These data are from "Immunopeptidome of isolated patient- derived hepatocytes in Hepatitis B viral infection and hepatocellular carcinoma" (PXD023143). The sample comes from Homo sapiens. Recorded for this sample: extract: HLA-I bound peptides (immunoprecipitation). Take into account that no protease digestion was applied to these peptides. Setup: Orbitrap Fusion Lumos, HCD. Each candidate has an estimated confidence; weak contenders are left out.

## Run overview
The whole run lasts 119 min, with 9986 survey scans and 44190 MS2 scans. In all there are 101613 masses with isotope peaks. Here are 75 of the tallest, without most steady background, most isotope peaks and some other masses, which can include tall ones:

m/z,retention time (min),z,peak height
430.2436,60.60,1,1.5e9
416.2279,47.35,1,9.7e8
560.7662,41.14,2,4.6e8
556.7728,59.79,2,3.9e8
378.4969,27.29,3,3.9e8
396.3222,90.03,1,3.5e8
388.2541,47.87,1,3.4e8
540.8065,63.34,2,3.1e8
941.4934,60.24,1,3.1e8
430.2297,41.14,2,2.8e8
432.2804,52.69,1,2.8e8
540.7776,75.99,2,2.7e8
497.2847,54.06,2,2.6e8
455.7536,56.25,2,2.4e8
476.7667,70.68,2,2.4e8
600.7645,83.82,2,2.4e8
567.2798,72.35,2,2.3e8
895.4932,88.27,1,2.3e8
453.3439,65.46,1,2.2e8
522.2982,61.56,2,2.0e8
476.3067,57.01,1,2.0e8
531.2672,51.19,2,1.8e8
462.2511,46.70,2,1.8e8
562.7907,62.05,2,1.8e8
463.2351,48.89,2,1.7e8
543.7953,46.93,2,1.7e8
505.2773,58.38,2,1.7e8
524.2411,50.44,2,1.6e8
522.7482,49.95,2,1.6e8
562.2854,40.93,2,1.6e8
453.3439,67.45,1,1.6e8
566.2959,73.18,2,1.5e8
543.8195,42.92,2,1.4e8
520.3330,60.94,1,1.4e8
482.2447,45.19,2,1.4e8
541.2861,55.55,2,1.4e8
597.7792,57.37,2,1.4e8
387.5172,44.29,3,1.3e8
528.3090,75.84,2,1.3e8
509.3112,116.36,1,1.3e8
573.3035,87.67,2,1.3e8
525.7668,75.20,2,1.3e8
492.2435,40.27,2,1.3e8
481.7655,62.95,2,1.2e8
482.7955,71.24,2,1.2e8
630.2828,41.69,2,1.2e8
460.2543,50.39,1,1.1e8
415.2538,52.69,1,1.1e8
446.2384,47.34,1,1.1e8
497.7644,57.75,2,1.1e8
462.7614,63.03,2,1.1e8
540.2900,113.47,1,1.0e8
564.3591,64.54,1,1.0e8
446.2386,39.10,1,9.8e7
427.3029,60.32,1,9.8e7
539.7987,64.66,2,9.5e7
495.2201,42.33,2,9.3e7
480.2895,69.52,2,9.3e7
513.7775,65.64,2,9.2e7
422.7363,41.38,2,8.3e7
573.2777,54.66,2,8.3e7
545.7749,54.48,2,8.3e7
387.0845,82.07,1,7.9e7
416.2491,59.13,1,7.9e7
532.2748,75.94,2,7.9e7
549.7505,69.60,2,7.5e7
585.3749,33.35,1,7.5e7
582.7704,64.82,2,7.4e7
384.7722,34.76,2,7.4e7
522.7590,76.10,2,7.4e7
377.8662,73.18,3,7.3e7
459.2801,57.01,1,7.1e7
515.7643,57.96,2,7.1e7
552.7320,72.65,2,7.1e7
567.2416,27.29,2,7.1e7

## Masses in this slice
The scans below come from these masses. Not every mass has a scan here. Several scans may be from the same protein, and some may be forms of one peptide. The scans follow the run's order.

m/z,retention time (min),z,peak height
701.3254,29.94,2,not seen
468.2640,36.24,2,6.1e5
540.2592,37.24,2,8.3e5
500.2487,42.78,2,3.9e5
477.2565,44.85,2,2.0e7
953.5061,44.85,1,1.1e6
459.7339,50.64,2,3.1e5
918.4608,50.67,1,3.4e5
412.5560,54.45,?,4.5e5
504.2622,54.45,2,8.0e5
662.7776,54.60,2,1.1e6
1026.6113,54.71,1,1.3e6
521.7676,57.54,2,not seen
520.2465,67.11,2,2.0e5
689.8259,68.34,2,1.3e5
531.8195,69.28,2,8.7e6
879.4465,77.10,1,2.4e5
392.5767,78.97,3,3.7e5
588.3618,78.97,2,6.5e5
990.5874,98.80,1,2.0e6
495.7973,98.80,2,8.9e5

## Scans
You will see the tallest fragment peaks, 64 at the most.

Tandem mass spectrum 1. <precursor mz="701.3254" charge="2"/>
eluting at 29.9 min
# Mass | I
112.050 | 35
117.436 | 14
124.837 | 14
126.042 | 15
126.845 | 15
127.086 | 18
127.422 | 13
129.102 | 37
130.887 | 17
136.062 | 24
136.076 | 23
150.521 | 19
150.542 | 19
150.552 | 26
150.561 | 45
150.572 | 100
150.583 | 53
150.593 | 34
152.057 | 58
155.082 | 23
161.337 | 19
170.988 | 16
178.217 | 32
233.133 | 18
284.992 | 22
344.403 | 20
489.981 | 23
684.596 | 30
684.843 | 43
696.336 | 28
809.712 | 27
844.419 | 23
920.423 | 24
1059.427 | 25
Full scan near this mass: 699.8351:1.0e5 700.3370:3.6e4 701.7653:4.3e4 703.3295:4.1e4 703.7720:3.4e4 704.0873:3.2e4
Assignment: no reliable match

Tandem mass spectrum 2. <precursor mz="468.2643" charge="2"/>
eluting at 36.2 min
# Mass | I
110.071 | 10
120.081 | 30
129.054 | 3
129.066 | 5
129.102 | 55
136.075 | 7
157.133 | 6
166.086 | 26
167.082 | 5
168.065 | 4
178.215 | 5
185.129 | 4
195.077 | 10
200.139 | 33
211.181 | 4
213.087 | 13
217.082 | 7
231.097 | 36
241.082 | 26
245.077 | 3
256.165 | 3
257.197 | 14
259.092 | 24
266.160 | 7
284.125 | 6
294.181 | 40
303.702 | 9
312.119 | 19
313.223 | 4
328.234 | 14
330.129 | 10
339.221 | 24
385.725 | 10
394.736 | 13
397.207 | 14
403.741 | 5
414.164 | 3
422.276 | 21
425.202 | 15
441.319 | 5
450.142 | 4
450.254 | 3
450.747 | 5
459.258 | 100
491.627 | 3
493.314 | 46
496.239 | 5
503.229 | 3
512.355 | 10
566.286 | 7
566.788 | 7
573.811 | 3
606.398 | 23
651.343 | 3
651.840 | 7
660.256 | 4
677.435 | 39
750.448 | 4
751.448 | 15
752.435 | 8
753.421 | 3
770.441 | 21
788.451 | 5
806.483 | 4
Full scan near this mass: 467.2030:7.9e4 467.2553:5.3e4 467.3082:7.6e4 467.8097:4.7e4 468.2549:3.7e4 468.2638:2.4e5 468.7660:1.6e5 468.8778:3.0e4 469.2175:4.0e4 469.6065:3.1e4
Assignment: EEALAKKF, probability 99%
Ions assigned: precursor-H2O++ = 459.258; y4 = 493.314; y2 = 294.181; y6 = 677.435; a2 = 231.097; internal AK = 200.139; imm F = 120.081; b2-H2O = 241.082; y1 = 166.086; b2 = 259.092; y6++ = 339.221; y5 = 606.398; b7 = 770.441; y3 = 422.276; b3-H2O = 312.119; b4-H2O = 425.202; internal AKK = 328.234; internal KK = 257.197; y7-H2O++ = 394.736; b7++ = 385.725; b3 = 330.129; y5++ = 303.702; b7-H2O = 752.435; internal AL-CO = 157.133; b5-H2O = 496.239; y7++ = 403.741; internal LAKK = 441.319; y7 = 806.483; internal LAK = 313.223; internal AL = 185.129; internal ALA = 256.165; b7-NH3 = 753.421

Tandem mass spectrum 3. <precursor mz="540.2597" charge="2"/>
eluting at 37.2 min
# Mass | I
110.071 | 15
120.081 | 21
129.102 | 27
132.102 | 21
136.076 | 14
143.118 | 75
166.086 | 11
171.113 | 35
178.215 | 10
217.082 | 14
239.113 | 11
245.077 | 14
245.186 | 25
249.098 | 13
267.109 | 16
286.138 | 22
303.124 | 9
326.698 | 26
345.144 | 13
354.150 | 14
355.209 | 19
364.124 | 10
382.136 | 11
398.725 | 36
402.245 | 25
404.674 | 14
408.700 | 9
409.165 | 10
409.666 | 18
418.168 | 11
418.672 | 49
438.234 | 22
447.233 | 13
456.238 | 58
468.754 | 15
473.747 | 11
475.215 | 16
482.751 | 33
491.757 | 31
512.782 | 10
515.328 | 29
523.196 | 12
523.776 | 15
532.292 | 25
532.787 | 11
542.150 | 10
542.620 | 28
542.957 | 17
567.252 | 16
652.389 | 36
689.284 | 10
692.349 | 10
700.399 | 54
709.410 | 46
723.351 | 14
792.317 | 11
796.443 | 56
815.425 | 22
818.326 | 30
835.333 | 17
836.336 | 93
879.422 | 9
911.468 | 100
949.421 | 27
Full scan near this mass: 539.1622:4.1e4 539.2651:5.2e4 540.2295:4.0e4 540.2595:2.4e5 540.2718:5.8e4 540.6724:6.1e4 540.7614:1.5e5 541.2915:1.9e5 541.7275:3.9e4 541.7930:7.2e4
Assignment: THHNDTELI, probability 35%; or something unlisted, probability 65%
Ions assigned: y2 = 245.186; y1 = 132.102; b7 = 835.333; imm H = 110.071; b7++ = 418.168; b2 = 239.113; b7-H2O++ = 409.165; b5++ = 303.124

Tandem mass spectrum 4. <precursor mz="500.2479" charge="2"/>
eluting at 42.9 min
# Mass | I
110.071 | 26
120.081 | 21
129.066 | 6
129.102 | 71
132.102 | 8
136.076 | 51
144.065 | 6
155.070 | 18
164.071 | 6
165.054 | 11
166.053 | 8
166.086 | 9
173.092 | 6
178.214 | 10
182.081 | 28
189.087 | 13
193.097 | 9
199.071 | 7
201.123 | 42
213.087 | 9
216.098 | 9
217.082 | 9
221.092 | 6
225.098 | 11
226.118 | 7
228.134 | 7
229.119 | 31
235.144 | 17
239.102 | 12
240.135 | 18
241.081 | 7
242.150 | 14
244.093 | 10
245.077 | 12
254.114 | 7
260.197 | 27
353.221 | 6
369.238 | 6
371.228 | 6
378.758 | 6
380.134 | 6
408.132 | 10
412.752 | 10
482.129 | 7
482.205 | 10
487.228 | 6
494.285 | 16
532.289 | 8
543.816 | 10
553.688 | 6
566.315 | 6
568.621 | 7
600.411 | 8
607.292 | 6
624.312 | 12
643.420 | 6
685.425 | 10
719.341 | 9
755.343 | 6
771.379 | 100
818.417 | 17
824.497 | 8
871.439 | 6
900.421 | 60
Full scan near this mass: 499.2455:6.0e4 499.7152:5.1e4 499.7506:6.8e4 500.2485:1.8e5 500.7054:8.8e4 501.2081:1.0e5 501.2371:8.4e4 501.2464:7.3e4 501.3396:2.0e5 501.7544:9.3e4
Assignment: VEFRQTGY, probability 99%
Ions assigned: y6 = 771.379; y7 = 900.421; imm Y = 136.076; a2 = 201.123; b2 = 229.119; y1 = 182.081; imm F = 120.081; b7 = 818.417; y5 = 624.312; y2 = 239.102; b4 = 532.289; y2-H2O = 221.092; y1-H2O = 164.071

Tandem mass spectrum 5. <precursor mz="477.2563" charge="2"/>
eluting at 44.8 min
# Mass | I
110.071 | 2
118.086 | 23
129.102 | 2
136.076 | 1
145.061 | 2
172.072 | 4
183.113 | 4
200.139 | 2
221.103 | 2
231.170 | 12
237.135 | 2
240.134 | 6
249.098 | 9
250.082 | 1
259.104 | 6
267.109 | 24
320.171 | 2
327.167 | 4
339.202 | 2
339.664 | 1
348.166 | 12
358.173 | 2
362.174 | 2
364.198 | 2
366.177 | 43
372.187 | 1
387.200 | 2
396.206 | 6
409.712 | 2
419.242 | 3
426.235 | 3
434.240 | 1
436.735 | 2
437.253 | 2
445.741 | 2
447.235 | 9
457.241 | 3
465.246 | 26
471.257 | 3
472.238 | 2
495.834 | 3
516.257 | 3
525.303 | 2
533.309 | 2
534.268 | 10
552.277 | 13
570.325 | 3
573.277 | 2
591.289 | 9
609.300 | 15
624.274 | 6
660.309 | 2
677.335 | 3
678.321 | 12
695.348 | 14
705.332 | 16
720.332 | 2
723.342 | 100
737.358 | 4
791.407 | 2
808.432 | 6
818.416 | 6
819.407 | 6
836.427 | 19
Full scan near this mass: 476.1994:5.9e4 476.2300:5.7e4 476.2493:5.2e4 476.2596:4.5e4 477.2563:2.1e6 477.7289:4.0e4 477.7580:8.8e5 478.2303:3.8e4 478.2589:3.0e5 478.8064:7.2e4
Assignment: EHVVSGNLV, probability 99%
Ions assigned: b7 = 723.342; b3 = 366.177; b4 = 465.246; b2 = 267.109; y1 = 118.086; b8 = 836.427; b7-H2O = 705.332; b6 = 609.300; a7 = 695.348; b5 = 552.277; b3-H2O = 348.166; y2 = 231.170; b5-H2O = 534.268; b4-H2O = 447.235; b2-H2O = 249.098; b6-H2O = 591.289; b8-NH3 = 819.407; a8 = 808.432; b8-H2O = 818.416; internal SGN = 259.104; internal GN = 172.072; y5-H2O = 471.257; y6-H2O = 570.325; internal HV = 237.135; a4 = 437.253; imm H = 110.071; b7++ = 362.174; internal VSGN = 358.173; internal SG = 145.061; b8-H2O++ = 409.712; y5-NH3 = 472.238; internal SGNL = 372.187

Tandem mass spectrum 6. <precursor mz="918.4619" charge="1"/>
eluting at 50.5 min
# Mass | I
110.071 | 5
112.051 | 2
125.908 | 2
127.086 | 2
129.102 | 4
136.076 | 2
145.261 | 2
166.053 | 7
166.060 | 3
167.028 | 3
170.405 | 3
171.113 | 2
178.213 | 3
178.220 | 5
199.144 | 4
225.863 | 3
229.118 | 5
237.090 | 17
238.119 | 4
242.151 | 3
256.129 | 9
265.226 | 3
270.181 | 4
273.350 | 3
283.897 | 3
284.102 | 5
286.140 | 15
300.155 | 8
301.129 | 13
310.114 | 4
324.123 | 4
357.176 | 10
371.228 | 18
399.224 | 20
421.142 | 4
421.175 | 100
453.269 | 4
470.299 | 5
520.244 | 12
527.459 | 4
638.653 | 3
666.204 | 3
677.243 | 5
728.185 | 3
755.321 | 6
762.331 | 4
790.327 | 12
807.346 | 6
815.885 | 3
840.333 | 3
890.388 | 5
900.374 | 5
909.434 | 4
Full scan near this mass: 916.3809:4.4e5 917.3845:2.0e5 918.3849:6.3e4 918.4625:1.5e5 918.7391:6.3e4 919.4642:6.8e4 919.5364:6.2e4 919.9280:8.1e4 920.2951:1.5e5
Assignment: VEGIVPSAM(+15.99), probability 99%
Ions assigned: y4 = 421.175; b4 = 399.224; a4 = 371.228; y2 = 237.090; b3 = 286.140; y5 = 520.244; y4-CH4SO = 357.176; internal PSA = 256.129; internal EGI = 300.155; y1 = 166.053; b2 = 229.118; internal PSA-H2O = 238.119; y3 = 324.123; internal GIV = 270.181; internal GI = 171.113

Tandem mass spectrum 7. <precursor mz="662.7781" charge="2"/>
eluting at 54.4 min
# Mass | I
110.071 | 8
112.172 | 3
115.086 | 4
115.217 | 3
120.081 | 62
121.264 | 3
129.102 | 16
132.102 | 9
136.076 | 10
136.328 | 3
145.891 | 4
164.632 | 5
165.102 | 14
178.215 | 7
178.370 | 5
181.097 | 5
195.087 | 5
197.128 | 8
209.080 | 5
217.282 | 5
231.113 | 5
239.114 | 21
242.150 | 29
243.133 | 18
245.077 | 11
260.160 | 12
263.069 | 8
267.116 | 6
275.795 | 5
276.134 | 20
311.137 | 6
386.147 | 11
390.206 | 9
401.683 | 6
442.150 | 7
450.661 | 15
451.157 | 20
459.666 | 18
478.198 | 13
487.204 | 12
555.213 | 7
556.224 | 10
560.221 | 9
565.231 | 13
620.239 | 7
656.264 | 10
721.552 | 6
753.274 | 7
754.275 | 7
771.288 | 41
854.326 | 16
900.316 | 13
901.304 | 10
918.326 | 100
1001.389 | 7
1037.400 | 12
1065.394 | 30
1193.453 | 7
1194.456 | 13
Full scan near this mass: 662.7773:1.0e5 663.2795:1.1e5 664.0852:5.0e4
Assignment: THDSNTDM(+15.99)FQI, probability 99%
Ions assigned: b8 = 918.326; imm F = 120.081; b7 = 771.288; b9 = 1065.394; y2-H2O = 242.150; b2 = 239.114; b8-NH3++ = 451.157; internal FQ = 276.134; b8++ = 459.666; y2-NH3 = 243.133; b8-CH4SO = 854.326; b8-H2O++ = 450.661; b8-H2O = 900.316; a9 = 1037.400; y2 = 260.160; b7++ = 386.147; b6 = 656.264; b8-NH3 = 901.304; y1 = 132.102; y3-NH3 = 390.206; imm H = 110.071; internal DM(+15.99) = 263.069; b9-CH4SO = 1001.389; b10 = 1193.453; b5 = 555.213; b7-H2O = 753.274

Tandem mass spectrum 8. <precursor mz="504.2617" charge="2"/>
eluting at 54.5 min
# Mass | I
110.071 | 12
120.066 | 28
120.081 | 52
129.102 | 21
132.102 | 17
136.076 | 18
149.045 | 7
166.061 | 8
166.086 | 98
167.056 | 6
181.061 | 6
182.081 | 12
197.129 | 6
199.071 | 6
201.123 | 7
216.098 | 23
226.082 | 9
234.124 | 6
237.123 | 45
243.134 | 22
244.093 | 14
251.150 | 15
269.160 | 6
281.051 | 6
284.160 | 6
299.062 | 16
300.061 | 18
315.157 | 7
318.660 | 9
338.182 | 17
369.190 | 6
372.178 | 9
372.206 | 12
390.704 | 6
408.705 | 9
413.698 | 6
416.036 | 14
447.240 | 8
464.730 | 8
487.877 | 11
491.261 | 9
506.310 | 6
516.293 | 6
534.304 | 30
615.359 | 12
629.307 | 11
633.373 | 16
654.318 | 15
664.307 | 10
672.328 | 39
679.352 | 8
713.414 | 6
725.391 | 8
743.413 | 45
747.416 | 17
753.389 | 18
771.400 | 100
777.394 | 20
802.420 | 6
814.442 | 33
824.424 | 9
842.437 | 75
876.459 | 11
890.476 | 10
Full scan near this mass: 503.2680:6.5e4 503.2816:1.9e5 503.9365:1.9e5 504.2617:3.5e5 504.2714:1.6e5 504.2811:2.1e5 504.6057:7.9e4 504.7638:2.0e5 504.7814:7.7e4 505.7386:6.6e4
Assignment: EERTVGVAF, probability 90%
Ions assigned: b7 = 771.400; y1 = 166.086; b8 = 842.437; imm F = 120.081; y2 = 237.123; b6 = 672.328; a8 = 814.442; b7-H2O = 753.389; b6-H2O = 654.318; b8-H2O = 824.424
Apparently also in the isolation window: IHSPVVNEL (2+), giving y1 = 132.102; b2 = 251.150; b3 = 338.182; b5 = 534.304; b6 = 633.373; b7 = 747.416; b8 = 876.459

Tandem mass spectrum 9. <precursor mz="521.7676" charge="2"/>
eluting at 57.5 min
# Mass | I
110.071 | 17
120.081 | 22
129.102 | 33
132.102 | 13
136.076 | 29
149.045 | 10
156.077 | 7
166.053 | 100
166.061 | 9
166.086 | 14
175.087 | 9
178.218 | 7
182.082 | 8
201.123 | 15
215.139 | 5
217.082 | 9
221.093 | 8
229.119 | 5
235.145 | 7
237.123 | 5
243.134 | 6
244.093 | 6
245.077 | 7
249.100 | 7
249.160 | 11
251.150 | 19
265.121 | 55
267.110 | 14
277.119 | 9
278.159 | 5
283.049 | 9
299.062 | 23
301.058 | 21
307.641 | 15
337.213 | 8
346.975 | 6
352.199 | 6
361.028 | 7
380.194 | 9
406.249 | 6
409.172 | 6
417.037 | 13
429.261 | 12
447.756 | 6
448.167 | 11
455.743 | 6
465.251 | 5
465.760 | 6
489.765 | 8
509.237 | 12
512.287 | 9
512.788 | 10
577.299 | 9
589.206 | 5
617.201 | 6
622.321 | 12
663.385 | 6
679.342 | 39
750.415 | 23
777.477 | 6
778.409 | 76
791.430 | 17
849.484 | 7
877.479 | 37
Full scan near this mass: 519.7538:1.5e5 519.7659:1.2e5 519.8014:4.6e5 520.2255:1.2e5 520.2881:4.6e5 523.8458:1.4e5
Assignment: HELELGVVM(+15.99), probability 99%
Ions assigned: y1 = 166.053; b7 = 778.409; y2 = 265.121; b6 = 679.342; b8 = 877.479; a7 = 750.415; imm H = 110.071; y2-CH4SO = 201.123; b2 = 267.110; b4 = 509.237; b5 = 622.321; b3 = 380.194; precursor-CH4SO++ = 489.765; b2-H2O = 249.100; a8 = 849.484; a3 = 352.199; internal EL = 243.134; internal EL-CO = 215.139

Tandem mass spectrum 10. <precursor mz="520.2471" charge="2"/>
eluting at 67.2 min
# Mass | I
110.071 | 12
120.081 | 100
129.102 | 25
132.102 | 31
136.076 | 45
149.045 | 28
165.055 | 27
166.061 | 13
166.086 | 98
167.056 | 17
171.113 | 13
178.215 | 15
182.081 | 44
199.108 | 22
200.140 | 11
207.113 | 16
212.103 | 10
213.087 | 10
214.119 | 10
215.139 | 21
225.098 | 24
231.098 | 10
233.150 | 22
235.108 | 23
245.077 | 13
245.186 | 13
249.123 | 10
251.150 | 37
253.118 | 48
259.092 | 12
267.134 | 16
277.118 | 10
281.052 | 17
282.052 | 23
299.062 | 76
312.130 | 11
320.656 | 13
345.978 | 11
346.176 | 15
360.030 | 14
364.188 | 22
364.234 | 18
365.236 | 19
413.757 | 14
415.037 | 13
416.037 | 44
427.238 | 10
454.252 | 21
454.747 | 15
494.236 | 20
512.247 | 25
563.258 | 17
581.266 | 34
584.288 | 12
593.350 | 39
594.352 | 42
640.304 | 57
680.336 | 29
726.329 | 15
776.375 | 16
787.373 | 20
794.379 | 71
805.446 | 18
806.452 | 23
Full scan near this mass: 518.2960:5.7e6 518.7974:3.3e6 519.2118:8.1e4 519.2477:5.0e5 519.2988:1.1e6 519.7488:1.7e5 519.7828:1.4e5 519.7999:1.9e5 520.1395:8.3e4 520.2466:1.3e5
Assignment: SHSSIQFSF, probability 99%
Ions assigned: imm F = 120.081; y1 = 166.086; b6 = 640.304; y2 = 253.118; b5 = 512.247; b2 = 225.098; y2-H2O = 235.108; b5-H2O = 494.236; b7 = 787.373; b6++ = 320.656; imm H = 110.071; b3 = 312.130

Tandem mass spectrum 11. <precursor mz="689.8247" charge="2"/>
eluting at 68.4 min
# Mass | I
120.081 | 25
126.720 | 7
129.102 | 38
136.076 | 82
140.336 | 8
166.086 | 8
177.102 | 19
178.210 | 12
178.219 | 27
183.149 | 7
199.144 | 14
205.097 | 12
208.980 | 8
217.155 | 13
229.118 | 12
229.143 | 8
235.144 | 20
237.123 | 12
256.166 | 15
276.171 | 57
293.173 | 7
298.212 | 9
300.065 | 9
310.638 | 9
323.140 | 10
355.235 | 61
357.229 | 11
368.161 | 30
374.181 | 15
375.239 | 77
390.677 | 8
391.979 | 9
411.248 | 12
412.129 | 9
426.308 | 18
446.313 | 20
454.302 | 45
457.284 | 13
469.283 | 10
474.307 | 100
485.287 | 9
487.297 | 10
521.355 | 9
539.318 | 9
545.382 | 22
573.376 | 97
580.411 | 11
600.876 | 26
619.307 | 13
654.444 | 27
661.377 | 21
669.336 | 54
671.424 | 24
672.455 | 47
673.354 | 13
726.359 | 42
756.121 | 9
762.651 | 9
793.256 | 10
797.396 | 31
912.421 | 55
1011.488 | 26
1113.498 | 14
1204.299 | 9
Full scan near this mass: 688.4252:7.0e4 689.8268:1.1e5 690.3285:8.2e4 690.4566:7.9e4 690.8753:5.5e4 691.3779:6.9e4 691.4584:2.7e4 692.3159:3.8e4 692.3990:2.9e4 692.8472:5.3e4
Assignment: GFYVDAGPPTHAF, probability 99%
Ions assigned: imm Y = 136.076; y9 = 912.421; y6 = 669.336; y7 = 726.359; y8 = 797.396; b3 = 368.161; y10 = 1011.488; imm F = 120.081; a2 = 177.102; y3 = 374.181; y2 = 237.123; b2 = 205.097; y1 = 166.086

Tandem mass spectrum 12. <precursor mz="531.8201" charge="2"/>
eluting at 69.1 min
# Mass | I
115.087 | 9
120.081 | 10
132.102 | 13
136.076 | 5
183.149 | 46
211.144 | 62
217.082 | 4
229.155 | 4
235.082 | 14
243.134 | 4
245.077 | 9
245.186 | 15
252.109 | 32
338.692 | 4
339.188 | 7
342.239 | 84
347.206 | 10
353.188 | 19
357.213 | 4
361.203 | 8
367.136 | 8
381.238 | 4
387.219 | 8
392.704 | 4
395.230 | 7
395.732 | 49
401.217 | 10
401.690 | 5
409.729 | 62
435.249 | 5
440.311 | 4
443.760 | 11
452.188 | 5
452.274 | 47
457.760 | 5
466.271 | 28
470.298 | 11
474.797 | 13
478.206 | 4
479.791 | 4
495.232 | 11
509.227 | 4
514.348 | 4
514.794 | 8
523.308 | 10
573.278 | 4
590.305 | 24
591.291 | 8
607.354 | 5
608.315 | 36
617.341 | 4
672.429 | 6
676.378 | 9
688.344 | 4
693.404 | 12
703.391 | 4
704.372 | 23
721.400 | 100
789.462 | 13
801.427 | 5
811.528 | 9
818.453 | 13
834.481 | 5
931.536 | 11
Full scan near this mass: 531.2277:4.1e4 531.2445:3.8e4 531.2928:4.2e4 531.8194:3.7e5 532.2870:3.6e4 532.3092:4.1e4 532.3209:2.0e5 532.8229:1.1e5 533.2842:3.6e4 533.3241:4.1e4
Assignment: NHDKLIPLL, probability 99%
Ions assigned: b6 = 721.400; y3 = 342.239; b7++ = 409.729; internal IP = 211.144; internal IP-CO = 183.149; b5 = 608.315; b2 = 252.109; b8++ = 466.271; b5-H2O = 590.305; b6-NH3 = 704.372; y2 = 245.186; b2-NH3 = 235.082; y1 = 132.102; b7 = 818.453; y8++ = 474.797; a6 = 693.404; b8 = 931.536; internal DKLI = 470.298; b4 = 495.232; b7-NH3++ = 401.217; precursor-NH3++ = 523.308; y7 = 811.528; b3 = 367.136; b5-NH3 = 591.291; b6++ = 361.203; b8-NH3++ = 457.760; b7-NH3 = 801.427; b4-NH3 = 478.206; b6-H2O = 703.391; internal DKL = 357.213

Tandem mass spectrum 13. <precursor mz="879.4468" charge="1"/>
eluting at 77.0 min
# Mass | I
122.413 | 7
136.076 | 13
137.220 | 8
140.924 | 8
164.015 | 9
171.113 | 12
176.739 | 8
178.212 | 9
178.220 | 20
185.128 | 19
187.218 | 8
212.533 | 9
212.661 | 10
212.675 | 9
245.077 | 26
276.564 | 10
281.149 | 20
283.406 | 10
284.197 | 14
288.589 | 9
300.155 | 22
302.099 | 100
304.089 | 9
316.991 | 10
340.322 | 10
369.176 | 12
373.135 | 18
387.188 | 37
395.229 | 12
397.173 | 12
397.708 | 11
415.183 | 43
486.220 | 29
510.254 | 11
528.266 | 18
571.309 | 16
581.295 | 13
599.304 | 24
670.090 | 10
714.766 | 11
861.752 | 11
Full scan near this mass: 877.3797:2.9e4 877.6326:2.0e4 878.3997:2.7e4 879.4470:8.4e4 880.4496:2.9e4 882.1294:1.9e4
Assignment: DEGILAVY, probability 99%
Ions assigned: b3 = 302.099; b4 = 415.183; a4 = 387.188; b2 = 245.077; b6 = 599.304; internal EGI = 300.155; y2 = 281.149; internal LA = 185.128; b5 = 528.266; a6 = 571.309; internal GIL = 284.197; b6-H2O = 581.295; imm Y = 136.076; internal GI = 171.113; b4-H2O = 397.173; b5-H2O = 510.254

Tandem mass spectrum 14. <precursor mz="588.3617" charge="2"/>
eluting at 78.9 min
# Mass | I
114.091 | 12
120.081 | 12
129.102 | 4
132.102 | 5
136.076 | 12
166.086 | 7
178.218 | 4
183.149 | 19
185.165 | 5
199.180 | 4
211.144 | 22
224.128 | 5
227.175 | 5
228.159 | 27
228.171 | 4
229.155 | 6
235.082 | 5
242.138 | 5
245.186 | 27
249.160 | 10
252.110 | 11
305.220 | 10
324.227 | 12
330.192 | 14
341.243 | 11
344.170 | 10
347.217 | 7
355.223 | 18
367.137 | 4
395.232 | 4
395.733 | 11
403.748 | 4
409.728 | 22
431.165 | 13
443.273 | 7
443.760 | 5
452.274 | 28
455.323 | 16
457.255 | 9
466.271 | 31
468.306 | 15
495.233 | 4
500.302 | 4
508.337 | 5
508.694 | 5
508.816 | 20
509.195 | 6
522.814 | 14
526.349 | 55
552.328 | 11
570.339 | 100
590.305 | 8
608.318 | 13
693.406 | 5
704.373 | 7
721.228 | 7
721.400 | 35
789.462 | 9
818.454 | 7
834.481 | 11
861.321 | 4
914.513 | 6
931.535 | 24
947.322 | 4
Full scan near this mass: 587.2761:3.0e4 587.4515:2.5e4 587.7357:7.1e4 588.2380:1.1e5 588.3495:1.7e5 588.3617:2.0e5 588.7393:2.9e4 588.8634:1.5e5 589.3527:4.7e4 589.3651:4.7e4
Against scan 12, the neutral mass is about 113.08 Da heavier. Recurring here: scan 12's b5, b6, b7, b7++, b8, b8++, y1 and y2. Shifted by that mass: scan 12's y3 to 455.323 (y4 here).
Assignment: NHDKLIPLLL, probability 99%
Ions assigned: b6 = 721.400; b8++ = 466.271; y2 = 245.186; b8 = 931.535; b7++ = 409.728; y4 = 455.323; b9++ = 522.814; b5 = 608.318; y1-H2O = 114.091; internal LIP = 324.227; b2 = 252.110; b5-H2O = 590.305; b7 = 818.454; b6-NH3 = 704.373; b8-NH3 = 914.513; y1 = 132.102; b2-NH3 = 235.082; y2-H2O = 227.175; a6 = 693.406; b3 = 367.137; b4 = 495.233

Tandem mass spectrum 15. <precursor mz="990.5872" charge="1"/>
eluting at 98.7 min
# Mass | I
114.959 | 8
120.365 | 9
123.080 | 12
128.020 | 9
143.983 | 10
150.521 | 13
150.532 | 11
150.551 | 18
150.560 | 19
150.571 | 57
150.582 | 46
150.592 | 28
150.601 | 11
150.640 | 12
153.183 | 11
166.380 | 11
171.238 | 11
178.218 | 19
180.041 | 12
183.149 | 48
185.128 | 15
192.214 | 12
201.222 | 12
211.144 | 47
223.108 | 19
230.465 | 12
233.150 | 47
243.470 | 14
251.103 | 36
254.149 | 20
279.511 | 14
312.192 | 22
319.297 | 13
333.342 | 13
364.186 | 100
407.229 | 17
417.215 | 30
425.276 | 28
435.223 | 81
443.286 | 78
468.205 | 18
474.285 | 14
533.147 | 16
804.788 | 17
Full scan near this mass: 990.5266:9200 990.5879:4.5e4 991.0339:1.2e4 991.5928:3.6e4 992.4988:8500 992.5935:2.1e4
Assignment: SYIALPLTL, probability 99%
Ions assigned: b3 = 364.186; b4 = 435.223; y4 = 443.286; y2 = 233.150; b2 = 251.103; b4-H2O = 417.215; y4-H2O = 425.276; internal PLT = 312.192; a2 = 223.108; a4 = 407.229

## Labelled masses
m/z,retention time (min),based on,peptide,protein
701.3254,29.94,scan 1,unknown,-
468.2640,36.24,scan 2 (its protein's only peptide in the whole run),EEALAKKF,TRIM14 (rests on one peptide)
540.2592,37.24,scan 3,THHNDTELI (only a guess),"GMPS, if the peptide is right"
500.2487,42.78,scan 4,VEFRQTGY,NOMO2 (or a close relative)
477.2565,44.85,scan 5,EHVVSGNLV,ADH1C
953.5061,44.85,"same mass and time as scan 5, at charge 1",EHVVSGNLV,ADH1C
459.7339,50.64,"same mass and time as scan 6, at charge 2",VEGIVPSAM(+15.99),CTBP1
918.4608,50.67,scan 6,VEGIVPSAM(+15.99),CTBP1
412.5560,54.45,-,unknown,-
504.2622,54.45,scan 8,EERTVGVAF,AMBRA1
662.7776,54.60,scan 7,THDSNTDM(+15.99)FQI,PELI1
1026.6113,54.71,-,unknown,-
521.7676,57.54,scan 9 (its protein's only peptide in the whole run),HELELGVVM(+15.99),FAHD1 (rests on one peptide)
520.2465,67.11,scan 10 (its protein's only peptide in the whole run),SHSSIQFSF,DOP1A (rests on one peptide)
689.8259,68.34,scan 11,GFYVDAGPPTHAF,PELI1 (or a close relative)
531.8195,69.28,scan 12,NHDKLIPLL,NOMO2 (or a close relative)
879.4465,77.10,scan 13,DEGILAVY,AMBRA1
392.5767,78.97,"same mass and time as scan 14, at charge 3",NHDKLIPLLL,NOMO2 (or a close relative)
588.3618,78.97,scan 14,NHDKLIPLLL,NOMO2 (or a close relative)
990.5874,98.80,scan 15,SYIALPLTL,NOMO2 (or a close relative)
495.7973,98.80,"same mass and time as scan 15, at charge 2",SYIALPLTL,NOMO2 (or a close relative)

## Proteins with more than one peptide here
- Scans 4, 12, 14 and 15: 4 peptides of BOS complex subunit NOMO2 (NOMO2, Q5JPE7). These scans cover residues 583-590, 1160-1168 and 1176-1185 of its 1267 residues. Each could also come from a close relative.
- Scans 7 and 11: 2 peptides of E3 ubiquitin-protein ligase pellino homolog 1 (PELI1, Q96FA3). These scans cover residues 92-102 and 352-364 of its 418 residues. 1 of the peptides could also come from a close relative.
- Scans 8 and 13: 2 peptides of Activating molecule in BECN1-regulated autophagy protein 1 (AMBRA1, Q9C0C7). These scans cover residues 642-650 and 917-924 of its 1298 residues.